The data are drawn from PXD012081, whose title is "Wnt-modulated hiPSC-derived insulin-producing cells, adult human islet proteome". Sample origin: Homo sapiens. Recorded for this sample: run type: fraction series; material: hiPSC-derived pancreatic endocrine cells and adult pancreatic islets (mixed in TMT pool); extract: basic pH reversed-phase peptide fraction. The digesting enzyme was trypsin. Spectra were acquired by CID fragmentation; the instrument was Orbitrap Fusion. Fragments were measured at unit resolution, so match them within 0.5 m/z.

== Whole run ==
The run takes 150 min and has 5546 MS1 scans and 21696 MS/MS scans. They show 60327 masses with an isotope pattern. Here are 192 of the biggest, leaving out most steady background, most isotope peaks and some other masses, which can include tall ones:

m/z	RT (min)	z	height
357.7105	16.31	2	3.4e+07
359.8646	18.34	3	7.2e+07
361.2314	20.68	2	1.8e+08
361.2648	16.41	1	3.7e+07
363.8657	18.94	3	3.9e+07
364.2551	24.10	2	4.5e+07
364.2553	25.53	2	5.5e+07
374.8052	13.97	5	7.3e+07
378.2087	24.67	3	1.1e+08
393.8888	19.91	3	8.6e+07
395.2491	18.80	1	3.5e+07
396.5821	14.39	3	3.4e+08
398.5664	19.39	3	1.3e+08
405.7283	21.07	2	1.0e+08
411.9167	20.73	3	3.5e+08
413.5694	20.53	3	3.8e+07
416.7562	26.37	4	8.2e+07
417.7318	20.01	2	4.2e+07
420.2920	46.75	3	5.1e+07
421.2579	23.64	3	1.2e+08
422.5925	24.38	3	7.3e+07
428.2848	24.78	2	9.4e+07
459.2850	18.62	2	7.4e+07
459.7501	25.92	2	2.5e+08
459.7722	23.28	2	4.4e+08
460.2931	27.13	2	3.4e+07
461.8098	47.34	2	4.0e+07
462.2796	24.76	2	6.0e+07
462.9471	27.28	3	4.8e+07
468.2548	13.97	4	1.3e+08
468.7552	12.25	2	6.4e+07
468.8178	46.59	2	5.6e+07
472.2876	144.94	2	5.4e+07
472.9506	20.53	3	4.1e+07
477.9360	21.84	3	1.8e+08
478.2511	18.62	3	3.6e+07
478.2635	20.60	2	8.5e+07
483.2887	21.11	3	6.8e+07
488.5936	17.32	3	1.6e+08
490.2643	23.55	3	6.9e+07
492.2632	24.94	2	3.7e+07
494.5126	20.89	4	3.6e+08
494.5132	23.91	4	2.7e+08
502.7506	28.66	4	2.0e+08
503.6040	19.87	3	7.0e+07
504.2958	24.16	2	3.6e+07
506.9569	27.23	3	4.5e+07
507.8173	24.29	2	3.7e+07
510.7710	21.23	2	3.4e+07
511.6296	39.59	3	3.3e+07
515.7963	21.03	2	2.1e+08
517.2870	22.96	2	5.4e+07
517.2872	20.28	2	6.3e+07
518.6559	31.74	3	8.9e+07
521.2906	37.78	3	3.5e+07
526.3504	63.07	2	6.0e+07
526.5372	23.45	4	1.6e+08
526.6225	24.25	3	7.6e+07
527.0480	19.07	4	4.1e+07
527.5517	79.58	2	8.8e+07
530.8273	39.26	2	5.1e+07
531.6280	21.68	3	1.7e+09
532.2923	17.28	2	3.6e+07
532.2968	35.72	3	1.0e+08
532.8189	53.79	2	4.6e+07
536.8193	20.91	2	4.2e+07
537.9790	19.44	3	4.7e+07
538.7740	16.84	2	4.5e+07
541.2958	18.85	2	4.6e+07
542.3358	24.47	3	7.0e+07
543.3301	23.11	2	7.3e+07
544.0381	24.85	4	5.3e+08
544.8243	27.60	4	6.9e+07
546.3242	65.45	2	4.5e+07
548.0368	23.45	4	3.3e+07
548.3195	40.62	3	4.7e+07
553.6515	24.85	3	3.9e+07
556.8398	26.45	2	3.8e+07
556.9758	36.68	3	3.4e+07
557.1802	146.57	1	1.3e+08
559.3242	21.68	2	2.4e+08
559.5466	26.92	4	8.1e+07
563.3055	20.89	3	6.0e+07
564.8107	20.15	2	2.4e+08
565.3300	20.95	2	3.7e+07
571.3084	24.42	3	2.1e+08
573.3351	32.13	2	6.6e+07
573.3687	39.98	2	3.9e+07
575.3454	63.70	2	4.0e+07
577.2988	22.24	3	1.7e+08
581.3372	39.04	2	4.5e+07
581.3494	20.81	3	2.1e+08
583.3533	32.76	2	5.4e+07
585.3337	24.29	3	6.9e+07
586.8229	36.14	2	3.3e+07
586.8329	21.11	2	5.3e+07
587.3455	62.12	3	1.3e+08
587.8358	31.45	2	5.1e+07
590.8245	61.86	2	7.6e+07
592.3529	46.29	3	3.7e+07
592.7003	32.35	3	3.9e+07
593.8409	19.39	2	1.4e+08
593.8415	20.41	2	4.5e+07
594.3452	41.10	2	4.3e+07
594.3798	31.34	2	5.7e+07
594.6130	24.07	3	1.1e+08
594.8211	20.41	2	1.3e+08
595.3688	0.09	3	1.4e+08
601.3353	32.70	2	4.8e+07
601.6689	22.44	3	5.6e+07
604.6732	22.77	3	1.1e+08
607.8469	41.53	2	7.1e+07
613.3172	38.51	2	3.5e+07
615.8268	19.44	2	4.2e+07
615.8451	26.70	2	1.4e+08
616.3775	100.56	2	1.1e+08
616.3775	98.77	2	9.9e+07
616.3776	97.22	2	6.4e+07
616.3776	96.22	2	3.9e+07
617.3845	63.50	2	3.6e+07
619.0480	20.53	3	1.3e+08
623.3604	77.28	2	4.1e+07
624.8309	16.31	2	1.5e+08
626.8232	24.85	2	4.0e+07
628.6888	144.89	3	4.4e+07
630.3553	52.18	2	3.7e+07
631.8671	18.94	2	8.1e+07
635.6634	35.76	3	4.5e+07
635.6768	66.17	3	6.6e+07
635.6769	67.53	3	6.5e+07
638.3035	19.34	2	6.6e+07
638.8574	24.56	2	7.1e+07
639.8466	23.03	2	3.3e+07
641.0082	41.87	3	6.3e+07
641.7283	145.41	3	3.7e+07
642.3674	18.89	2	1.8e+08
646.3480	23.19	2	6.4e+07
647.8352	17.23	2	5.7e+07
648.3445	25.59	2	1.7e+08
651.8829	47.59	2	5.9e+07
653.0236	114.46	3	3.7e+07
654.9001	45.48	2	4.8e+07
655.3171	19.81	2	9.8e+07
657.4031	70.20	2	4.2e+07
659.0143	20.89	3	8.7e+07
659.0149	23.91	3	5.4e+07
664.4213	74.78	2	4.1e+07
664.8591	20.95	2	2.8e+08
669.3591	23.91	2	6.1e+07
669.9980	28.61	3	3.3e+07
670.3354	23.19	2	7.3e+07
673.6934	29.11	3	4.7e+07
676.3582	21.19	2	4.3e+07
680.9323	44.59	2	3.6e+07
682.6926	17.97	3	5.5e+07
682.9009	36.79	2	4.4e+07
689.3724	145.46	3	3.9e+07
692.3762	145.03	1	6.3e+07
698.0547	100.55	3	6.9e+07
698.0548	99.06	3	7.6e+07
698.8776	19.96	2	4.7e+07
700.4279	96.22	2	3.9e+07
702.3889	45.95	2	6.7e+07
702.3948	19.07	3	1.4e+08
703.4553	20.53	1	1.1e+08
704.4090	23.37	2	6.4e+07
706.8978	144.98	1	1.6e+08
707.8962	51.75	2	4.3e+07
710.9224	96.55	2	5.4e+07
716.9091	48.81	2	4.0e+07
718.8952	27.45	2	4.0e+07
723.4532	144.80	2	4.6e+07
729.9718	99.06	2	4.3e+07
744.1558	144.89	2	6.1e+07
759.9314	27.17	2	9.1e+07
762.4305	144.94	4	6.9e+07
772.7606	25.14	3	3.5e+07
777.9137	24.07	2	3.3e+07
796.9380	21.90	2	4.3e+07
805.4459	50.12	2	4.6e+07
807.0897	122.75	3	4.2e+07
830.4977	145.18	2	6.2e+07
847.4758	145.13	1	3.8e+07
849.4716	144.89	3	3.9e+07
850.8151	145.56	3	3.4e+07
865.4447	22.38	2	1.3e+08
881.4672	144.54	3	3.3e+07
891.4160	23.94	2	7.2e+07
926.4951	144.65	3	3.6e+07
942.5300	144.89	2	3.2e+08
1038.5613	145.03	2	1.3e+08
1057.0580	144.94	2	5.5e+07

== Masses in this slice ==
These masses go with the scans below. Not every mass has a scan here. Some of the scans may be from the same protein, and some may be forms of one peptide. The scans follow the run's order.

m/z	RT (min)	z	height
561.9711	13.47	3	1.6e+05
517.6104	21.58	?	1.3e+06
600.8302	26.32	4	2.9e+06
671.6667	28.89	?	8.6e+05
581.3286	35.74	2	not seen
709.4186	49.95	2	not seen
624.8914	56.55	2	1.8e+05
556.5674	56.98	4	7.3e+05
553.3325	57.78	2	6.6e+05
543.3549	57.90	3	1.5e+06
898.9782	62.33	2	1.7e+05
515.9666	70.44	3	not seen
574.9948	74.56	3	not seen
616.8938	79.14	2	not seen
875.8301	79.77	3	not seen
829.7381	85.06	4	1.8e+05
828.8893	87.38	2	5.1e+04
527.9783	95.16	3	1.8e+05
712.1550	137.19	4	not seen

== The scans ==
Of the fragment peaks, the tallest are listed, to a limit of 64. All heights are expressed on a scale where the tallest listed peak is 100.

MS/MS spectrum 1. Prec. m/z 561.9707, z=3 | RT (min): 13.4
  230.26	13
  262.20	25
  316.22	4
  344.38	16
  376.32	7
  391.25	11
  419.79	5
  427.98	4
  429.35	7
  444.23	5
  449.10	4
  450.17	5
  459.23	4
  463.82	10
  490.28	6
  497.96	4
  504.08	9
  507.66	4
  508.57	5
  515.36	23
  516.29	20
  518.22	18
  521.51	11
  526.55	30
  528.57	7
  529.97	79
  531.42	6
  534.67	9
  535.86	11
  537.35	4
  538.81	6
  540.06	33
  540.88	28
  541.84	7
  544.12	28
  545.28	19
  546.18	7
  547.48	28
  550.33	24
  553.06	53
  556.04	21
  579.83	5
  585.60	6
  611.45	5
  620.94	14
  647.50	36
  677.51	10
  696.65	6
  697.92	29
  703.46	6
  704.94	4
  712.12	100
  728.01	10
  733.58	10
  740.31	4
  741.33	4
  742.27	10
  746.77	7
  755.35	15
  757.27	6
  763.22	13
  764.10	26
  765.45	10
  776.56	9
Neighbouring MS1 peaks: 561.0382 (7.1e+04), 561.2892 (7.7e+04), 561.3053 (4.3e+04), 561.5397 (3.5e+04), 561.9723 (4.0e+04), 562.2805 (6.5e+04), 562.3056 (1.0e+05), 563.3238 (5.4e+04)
Candidates:
* [TMT6plex]-TIAPQNAPRDESR (confidence 99%)
Peak identities:
y_2	262.20
y_3	391.25
b_2	444.23
b_3	515.36
precursor-H2O+++	556.04
y_11++	620.94
b_10++	647.50
y_12++	677.51
b_11++	712.12
b_5	740.31
b_12++	755.35

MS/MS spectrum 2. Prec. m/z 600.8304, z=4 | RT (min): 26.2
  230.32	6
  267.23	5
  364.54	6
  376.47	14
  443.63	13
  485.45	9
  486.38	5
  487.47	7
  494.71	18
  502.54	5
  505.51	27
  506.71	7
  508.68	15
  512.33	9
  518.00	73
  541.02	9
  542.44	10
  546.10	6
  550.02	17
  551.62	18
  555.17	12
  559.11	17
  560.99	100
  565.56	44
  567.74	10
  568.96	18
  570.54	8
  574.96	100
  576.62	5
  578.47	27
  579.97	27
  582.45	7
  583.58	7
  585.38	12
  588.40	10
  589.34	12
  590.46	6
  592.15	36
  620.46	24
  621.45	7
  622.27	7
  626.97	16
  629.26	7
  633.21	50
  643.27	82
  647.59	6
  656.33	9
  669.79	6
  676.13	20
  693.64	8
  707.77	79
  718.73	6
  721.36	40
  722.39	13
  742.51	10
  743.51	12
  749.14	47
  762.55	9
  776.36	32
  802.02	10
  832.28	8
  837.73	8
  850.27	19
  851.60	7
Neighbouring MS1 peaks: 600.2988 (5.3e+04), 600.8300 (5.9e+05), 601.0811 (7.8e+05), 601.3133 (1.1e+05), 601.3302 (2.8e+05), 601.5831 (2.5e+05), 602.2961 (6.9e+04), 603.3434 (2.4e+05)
Candidates:
* [TMT6plex]-GGVVNAAK[TMT6plex]EEHETDEK[TMT6plex] (confidence 99%)
Peak identities:
y_1	376.47
y_2-H2O	487.47
y_2	505.51
b_11+++	518.00
b_4	542.44
y_7++ or y_10+++	559.11
b_12+++	560.99
b_8++	578.47
y_3	620.46
y_3 iso1	621.45
b_9++	643.27
b_5	656.33
b_10++	707.77
y_4	721.36
y_4 iso1	722.39
b_11++	776.36
y_9++	802.02
y_10++	837.73

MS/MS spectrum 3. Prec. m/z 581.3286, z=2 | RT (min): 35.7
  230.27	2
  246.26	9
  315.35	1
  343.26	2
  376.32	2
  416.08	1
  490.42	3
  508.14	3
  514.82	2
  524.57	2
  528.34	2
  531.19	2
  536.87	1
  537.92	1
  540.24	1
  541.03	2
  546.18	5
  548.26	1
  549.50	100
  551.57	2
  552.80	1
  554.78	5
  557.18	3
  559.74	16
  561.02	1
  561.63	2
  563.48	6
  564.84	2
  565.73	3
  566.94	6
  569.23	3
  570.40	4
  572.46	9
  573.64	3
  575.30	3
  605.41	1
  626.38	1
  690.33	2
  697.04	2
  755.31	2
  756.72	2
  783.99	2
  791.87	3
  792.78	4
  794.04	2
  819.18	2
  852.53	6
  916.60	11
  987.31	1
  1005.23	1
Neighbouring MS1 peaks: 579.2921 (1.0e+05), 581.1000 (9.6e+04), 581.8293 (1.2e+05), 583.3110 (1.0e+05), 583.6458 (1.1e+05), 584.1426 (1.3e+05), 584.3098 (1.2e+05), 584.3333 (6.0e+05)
Candidates:
* [TMT6plex]-IM[Oxidation]LSPEAR (confidence 95%)
Peak identities:
y_2	246.26
b_2	490.42
precursor-H2O++	572.46
a_3	575.30
b_4	690.33
b_6	916.60

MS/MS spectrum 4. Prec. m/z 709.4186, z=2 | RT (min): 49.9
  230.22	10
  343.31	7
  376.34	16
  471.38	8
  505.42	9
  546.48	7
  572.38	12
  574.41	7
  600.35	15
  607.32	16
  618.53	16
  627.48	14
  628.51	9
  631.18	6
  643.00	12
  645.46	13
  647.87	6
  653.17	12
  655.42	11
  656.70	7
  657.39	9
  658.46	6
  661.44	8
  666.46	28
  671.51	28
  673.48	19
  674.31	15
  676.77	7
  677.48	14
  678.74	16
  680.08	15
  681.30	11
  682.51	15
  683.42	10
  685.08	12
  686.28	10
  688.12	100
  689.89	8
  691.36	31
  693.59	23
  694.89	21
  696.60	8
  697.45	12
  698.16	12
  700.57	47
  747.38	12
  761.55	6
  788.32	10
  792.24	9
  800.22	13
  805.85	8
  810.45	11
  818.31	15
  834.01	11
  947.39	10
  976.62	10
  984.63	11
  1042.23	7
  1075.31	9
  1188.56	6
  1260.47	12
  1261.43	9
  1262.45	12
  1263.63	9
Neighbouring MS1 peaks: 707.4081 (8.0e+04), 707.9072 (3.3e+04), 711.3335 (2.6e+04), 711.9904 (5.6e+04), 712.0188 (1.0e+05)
Candidates:
* [TMT6plex]-LQEAELEK[TMT6plex] (confidence 99%)
Peak identities:
b_1	343.31
y_1	376.34
b_2	471.38
y_2	505.42
a_3	572.38
b_3	600.35
y_3	618.53
b_4	671.51
precursor-H2O++	700.57
y_4	747.38
y_5	818.31
y_6	947.39

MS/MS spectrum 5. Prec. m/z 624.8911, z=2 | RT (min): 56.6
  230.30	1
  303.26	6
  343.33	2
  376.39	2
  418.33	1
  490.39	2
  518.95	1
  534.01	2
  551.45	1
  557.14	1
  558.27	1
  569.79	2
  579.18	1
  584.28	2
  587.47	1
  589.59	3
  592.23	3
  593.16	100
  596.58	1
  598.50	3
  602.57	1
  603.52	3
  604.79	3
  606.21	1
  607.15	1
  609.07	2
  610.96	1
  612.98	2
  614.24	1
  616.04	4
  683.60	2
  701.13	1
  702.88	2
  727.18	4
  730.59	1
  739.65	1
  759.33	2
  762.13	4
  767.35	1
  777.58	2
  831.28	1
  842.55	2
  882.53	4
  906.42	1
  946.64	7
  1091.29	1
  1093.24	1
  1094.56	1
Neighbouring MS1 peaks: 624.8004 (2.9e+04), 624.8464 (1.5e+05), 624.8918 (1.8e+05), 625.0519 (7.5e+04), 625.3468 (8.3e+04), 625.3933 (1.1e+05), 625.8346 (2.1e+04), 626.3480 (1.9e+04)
Candidates:
* [TMT6plex]-LM[Oxidation]GIVNK[TMT6plex] (confidence 65%)
* [TMT6plex]-LM[Oxidation]VNLGK[TMT6plex] (confidence 25%)
More than one peptide fits the precursor and some of the fragments.
Peak identities (top candidate):
y_1	376.39
y_3	589.59
precursor-H2O++	616.04

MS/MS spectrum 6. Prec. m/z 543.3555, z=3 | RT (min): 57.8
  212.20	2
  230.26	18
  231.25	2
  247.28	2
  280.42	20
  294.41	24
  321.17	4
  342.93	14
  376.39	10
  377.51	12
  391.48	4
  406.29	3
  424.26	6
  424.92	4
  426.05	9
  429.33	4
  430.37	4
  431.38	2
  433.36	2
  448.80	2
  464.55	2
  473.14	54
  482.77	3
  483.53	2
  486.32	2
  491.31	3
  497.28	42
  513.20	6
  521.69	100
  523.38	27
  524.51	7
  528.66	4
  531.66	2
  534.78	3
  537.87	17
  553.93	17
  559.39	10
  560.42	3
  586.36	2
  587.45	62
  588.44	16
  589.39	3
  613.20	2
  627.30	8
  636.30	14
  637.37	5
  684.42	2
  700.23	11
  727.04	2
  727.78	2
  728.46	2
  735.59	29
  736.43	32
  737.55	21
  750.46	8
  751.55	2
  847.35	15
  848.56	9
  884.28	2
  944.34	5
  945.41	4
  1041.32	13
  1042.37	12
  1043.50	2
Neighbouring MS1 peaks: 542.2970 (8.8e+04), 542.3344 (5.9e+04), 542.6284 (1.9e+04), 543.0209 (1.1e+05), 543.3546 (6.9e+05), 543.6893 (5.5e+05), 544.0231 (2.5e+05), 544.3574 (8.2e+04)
Candidates:
* [TMT6plex]-K[TMT6plex]PPPNLFK[TMT6plex] (confidence 99%)
Peak identities:
b_1++	294.41
b_2++	342.93
y_5++	424.26
y_6++	473.14
b_5++	497.28
y_7++	521.69
y_2	523.38
y_2 iso1	524.51
a_1	559.39
b_1	587.45
b_1 iso1	588.44
b_7++	627.30
y_3	636.30
y_3 iso1	637.37
b_2	684.42
y_4	750.46
y_4 iso1	751.55
y_5	847.35

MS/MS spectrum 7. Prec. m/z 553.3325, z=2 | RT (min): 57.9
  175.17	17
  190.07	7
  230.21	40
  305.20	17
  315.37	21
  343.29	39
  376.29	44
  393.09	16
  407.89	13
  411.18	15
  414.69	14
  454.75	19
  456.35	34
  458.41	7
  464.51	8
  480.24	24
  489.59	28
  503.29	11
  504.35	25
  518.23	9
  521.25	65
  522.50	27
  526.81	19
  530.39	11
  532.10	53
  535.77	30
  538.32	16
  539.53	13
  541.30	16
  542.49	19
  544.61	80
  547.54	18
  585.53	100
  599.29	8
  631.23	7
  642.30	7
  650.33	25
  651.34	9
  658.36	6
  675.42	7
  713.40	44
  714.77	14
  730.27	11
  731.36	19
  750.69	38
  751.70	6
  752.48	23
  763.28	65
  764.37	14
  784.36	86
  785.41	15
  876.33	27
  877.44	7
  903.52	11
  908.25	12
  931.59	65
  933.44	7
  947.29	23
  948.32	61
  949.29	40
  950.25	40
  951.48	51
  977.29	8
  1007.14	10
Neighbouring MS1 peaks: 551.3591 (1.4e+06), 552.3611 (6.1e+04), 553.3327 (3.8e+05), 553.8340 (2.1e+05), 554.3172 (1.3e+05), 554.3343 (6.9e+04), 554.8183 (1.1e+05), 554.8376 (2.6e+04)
Candidates:
* [TMT6plex]-LIEQAFR (confidence 50%)
* [TMT6plex]-LLEQAFR (confidence 50%)
Leucine and isoleucine cannot be told apart here.
Peak identities (top candidate):
y_1	175.17
y_2-NH3	305.20
a_1	315.37
b_1	343.29
y_3	393.09
b_2	456.35
y_4-H2O	503.29
y_4	521.25
precursor-H2O++	544.61
b_3	585.53
y_5	650.33
y_5 iso1	651.34
b_4	713.40
y_6	763.28
y_6 iso1	764.37
b_5	784.36
b_5 iso1	785.41
a_6	903.52
b_6	931.59

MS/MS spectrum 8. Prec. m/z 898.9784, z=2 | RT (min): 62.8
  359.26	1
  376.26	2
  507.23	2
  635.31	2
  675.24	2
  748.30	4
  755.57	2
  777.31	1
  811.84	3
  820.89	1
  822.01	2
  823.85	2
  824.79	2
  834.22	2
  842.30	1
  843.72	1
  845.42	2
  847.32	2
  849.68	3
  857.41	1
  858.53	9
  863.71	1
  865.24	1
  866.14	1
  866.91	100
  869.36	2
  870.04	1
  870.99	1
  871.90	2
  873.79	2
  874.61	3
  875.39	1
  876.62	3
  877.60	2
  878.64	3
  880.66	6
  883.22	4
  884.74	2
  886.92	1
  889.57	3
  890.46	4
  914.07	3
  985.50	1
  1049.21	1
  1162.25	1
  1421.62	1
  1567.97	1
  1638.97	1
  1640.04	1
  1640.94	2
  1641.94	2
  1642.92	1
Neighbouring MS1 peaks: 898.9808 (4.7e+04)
Candidates:
* [TMT6plex]-EMGQM[Oxidation]QVLQMK[TMT6plex] (confidence 85%)
* [TMT6plex]-EM[Oxidation]GQMQVLQMK[TMT6plex] (confidence 5%)
The doubt is over which residue is modified.
Peak identities (top candidate):
y_1	376.26
b_4	675.24
y_4	748.30

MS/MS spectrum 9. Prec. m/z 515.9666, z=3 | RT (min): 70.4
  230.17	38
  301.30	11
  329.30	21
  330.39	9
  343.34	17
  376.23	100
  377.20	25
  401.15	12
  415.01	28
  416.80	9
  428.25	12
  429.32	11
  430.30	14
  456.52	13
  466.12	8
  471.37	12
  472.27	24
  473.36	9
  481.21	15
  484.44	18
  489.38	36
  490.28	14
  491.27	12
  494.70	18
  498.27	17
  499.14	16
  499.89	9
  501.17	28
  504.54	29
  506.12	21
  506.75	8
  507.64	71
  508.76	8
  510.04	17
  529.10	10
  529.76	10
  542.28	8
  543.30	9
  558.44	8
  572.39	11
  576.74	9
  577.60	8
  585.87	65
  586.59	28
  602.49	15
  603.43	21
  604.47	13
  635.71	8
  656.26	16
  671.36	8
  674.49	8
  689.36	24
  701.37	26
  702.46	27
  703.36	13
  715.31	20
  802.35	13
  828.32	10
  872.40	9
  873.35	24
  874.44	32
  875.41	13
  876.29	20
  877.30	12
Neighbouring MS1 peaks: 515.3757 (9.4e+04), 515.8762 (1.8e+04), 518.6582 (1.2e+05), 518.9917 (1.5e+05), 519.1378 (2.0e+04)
Candidates:
* [TMT6plex]-LEENIDNIK[TMT6plex] (confidence 99%)
Peak identities:
y_1	376.23
y_1 iso1	377.20
b_5++	415.01
y_2-H2O	471.37
b_2 or b_6++	472.27
y_2	489.38
y_2 iso1	490.28
b_8++	585.87
y_8++	602.49
y_3	603.43
b_4	715.31

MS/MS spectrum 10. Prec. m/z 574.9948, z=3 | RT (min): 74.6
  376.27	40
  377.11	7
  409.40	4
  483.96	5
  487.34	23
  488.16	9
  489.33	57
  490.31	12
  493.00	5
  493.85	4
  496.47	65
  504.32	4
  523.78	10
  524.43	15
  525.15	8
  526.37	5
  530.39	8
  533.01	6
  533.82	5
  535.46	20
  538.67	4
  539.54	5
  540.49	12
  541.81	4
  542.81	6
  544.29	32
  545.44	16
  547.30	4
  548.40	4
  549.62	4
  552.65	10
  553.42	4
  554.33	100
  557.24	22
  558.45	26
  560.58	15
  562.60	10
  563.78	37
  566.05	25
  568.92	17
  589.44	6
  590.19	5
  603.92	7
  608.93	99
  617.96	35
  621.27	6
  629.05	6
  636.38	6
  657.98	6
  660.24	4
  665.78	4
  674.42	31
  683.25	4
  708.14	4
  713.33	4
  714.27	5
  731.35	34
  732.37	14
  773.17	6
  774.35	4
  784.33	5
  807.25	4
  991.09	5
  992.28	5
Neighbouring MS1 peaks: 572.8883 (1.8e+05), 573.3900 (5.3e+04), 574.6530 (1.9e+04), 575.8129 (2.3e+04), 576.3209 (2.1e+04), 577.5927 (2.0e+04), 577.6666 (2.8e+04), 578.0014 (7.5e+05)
Candidates:
* [TMT6plex]-QEEIQETFIK[TMT6plex] (confidence 98%)
Peak identities:
y_1	376.27
y_1 iso1	377.11
b_2	487.34
b_2 iso1	488.16
y_2	489.33
y_2 iso1	490.31
b_7-H2O++	535.46
b_7++	544.29
y_7++	554.33
b_8-H2O++	608.93
b_8++	617.96
y_3	636.38
b_9++	674.42

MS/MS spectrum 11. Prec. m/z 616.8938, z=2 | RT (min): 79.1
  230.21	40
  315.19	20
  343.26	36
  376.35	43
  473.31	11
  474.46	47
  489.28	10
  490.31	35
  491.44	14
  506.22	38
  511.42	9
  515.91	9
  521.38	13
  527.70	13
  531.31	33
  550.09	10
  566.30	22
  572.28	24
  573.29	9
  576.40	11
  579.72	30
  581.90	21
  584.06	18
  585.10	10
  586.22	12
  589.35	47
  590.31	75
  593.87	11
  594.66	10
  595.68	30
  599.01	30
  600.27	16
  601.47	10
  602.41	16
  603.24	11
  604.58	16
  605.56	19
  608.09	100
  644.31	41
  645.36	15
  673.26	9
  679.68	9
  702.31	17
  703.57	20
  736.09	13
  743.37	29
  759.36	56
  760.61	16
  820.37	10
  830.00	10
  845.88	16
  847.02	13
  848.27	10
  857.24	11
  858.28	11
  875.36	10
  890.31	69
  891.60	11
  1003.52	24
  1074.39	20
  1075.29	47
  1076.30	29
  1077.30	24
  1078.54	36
Candidates:
* [TMT6plex]-LMGIVNK[TMT6plex] (confidence 99%)
Peak identities:
a_1	315.19
b_1	343.26
y_1	376.35
y_2-NH3	473.31
b_2	474.46
y_2	490.31
y_2 iso1	491.44
b_3	531.31
y_3-NH3	572.28
y_3-NH3 iso1	573.29
y_3	589.35
precursor-H2O++	608.09
b_4	644.31
b_4 iso1	645.36
y_4	702.31
b_5	743.37
y_5	759.36
y_6	890.31

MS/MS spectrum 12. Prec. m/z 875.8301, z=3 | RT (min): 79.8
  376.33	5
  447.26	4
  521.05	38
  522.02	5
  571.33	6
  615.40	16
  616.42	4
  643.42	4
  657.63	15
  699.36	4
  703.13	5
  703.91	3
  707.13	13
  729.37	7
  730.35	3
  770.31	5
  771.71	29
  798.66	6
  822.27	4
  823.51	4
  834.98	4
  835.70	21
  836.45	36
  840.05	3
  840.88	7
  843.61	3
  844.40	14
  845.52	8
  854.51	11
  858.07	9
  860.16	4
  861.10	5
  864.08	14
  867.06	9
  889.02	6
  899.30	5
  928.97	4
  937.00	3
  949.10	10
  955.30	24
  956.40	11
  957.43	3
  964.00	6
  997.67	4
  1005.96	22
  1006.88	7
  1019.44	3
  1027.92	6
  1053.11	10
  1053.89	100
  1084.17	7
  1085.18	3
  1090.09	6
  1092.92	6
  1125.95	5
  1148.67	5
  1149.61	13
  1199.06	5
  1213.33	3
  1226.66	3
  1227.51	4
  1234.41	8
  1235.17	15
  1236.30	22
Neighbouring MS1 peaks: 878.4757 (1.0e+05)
Candidates:
* [TMT6plex]-VLEQAEGK[TMT6plex]VEEPENPAAK[TMT6plex] (confidence 99%)
Peak identities:
y_1	376.33
y_2	447.26
b_3	571.33
y_4	615.40
y_4 iso1	616.42
b_8++	657.63
b_4	699.36
b_9++	707.13
y_5	729.37
y_5 iso1	730.35
b_5	770.31
b_10++	771.71
b_11++	836.45
y_12++	864.08
b_6	899.30
b_13++	949.10
y_7	955.30
y_14++	964.00
b_14++	1005.96
y_15++	1027.92
b_16++	1090.09
y_17++	1149.61

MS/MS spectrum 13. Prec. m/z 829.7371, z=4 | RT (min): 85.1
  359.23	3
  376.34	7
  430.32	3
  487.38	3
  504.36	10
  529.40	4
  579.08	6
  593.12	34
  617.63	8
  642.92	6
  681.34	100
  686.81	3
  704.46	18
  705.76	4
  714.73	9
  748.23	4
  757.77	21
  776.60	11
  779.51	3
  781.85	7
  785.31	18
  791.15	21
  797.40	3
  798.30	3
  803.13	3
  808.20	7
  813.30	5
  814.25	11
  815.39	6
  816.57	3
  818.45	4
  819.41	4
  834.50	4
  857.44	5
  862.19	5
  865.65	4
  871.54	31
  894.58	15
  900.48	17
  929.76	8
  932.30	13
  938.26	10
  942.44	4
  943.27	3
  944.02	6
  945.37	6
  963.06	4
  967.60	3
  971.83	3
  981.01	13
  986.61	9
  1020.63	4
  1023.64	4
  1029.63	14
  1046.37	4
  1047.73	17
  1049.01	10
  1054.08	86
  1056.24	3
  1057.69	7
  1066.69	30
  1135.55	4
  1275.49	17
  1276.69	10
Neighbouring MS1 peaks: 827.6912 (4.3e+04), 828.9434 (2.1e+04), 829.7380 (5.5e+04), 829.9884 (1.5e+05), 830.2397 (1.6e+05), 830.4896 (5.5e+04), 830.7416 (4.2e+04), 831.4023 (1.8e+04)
Candidates:
* [TMT6plex]-EAVGQLK[TMT6plex]PTGK[TMT6plex]EDTQTLQSLQK[TMT6plex] (confidence 99%)
Peak identities:
y_1	376.34
b_2	430.32
y_2-NH3	487.38
y_2	504.36
b_3	529.40
b_7++	593.12
y_3	617.63
b_13+++	681.34
y_4	704.46
b_15+++	757.77
b_16+++	791.15
b_18+++	871.54
b_20+++	938.26
y_13++	967.60
y_21+++	986.61
y_7-NH3	1029.63
y_15++	1066.69
y_9	1275.49

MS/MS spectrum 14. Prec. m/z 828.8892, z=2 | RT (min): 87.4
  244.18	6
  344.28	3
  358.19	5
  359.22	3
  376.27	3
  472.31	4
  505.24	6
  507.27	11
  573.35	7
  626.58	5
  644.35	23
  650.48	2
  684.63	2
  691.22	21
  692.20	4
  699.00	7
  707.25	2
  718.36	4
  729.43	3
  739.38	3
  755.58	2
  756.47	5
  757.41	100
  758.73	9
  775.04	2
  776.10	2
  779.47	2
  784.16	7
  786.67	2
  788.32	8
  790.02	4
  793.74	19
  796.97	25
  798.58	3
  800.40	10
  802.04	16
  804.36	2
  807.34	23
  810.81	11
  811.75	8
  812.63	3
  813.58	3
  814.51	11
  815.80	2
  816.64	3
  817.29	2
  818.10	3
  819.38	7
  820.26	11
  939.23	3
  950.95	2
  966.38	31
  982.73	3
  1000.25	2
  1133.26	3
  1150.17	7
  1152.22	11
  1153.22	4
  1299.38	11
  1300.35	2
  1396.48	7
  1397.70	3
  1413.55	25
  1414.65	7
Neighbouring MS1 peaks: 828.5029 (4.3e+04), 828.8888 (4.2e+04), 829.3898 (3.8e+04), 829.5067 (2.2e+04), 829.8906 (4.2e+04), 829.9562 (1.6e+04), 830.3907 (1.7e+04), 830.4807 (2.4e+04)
Candidates:
* [TMT6plex]-NYPNTFWM[Oxidation]NPQ (confidence 99%)
Peak identities:
y_2	244.18
b_1	344.28
y_3	358.19
y_4	505.24
b_2	507.27
y_5	691.22
y_5 iso1	692.20
b_4	718.36
b_5	819.38
y_7	939.23
b_6	966.38
b_7	1152.22
b_7 iso1	1153.22
b_8	1299.38
b_8 iso1	1300.35
b_9-NH3	1396.48
b_9	1413.55
b_9 iso1	1414.65

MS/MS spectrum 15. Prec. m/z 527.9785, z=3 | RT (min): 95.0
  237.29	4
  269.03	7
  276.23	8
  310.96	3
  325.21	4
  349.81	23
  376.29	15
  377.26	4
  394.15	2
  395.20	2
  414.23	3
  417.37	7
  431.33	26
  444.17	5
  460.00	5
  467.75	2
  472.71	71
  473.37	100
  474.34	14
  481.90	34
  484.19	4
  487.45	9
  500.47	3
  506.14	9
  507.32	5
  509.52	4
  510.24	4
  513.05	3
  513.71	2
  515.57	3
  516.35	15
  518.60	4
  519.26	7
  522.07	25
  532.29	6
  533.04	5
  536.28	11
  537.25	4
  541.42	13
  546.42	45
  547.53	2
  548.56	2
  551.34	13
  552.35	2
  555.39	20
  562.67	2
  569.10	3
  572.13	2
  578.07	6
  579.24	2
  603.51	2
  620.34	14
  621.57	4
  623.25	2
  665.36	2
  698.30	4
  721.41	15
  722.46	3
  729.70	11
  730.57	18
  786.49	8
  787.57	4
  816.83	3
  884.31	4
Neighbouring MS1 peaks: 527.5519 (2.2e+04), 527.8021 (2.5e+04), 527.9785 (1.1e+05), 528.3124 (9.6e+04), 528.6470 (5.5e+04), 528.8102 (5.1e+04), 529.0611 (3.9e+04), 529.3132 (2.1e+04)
Candidates:
* [TMT6plex]-ALHFYTFPK[TMT6plex] (confidence 99%)
Peak identities:
b_3++	276.23
b_4++	349.81
y_1	376.29
y_1 iso1	377.26
b_2	414.23
b_5++	431.33
b_6-H2O++	472.71
y_2	473.37
y_2 iso1	474.34
b_6++	481.90
y_6++	516.35
precursor-H2O+++	522.07
b_7-H2O++	546.42
b_3	551.34
b_3 iso1	552.35
b_7++	555.39
y_3	620.34
y_4	721.41
y_4 iso1	722.46

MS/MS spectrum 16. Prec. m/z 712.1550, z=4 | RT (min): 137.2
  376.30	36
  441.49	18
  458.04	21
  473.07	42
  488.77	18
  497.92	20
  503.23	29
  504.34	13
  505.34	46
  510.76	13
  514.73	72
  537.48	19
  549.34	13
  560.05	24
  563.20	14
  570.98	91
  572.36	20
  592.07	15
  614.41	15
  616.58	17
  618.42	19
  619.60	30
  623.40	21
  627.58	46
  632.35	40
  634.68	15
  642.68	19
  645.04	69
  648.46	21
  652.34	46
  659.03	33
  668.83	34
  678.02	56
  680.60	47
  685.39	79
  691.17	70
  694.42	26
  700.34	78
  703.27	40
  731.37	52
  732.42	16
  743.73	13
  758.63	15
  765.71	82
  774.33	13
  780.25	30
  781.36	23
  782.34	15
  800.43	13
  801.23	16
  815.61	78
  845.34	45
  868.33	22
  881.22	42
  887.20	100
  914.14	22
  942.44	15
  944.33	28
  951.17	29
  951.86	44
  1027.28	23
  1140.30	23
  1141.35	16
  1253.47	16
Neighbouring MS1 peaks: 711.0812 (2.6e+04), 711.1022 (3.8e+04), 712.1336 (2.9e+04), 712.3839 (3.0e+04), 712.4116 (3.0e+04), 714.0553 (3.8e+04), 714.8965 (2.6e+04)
Candidates:
* [TMT6plex]-TTTVVNVEGDALGAGILHHLNQK[TMT6plex] (confidence 99%)
Peak identities:
y_1	376.30
y_11+++	473.07
y_6++	503.23
a_3	505.34
y_12+++	510.76
y_3	618.42
b_4	632.35
y_16+++	634.68
y_9++	645.04
b_11++	659.03
y_4 or b_5	731.37
b_13++ or b_20+++	743.73
y_12++	765.71
y_13++	801.23
b_6	845.34
y_5	868.33
y_15++	887.20
y_16++	951.86

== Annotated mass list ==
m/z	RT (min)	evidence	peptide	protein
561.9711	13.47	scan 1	[TMT6plex]-TIAPQNAPRDESR	BCLAF1
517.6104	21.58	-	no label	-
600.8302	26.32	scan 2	[TMT6plex]-GGVVNAAK[TMT6plex]EEHETDEK[TMT6plex]	U2SURP
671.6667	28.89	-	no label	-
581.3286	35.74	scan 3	[TMT6plex]-IM[Oxidation]LSPEAR	NADK
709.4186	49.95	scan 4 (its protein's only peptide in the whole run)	[TMT6plex]-LQEAELEK[TMT6plex]	MSX2 (or a close relative) (rests on one peptide)
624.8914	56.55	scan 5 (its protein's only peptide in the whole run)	[TMT6plex]-LM[Oxidation]GIVNK[TMT6plex] (uncertain)	POLR1F, if the peptide is right (rests on one peptide)
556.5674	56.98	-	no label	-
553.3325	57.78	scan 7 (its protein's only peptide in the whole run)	[TMT6plex]-LIEQAFR (I or L uncertain)	FOXK2 (or a close relative) (rests on one peptide)
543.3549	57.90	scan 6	[TMT6plex]-K[TMT6plex]PPPNLFK[TMT6plex]	CAPN2
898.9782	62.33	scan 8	[TMT6plex]-EMGQM[Oxidation]QVLQMK[TMT6plex] (site uncertain)	RAD50
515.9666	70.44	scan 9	[TMT6plex]-LEENIDNIK[TMT6plex]	RAD50
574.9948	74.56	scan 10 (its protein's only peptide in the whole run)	[TMT6plex]-QEEIQETFIK[TMT6plex]	DMXL1 (rests on one peptide)
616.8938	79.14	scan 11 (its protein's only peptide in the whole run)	[TMT6plex]-LMGIVNK[TMT6plex]	POLR1F (rests on one peptide)
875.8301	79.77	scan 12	[TMT6plex]-VLEQAEGK[TMT6plex]VEEPENPAAK[TMT6plex]	CHD7
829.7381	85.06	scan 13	[TMT6plex]-EAVGQLK[TMT6plex]PTGK[TMT6plex]EDTQTLQSLQK[TMT6plex]	NES
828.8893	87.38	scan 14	[TMT6plex]-NYPNTFWM[Oxidation]NPQ	CAPN2
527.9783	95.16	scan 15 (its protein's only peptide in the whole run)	[TMT6plex]-ALHFYTFPK[TMT6plex]	THAP11 (rests on one peptide)
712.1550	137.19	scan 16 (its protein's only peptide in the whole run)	[TMT6plex]-TTTVVNVEGDALGAGILHHLNQK[TMT6plex]	SLC1A4 (rests on one peptide)

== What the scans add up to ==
- Scans 6 and 14: 2 peptides of Calpain-2 catalytic subunit (CAPN2, P17655). These scans cover residues 219-226 and 376-386 of its 700 residues.
- Scans 8 and 9: 2 peptides of DNA repair protein RAD50 (RAD50, Q92878). These scans cover residues 1044-1054 and 1060-1068 of its 1312 residues.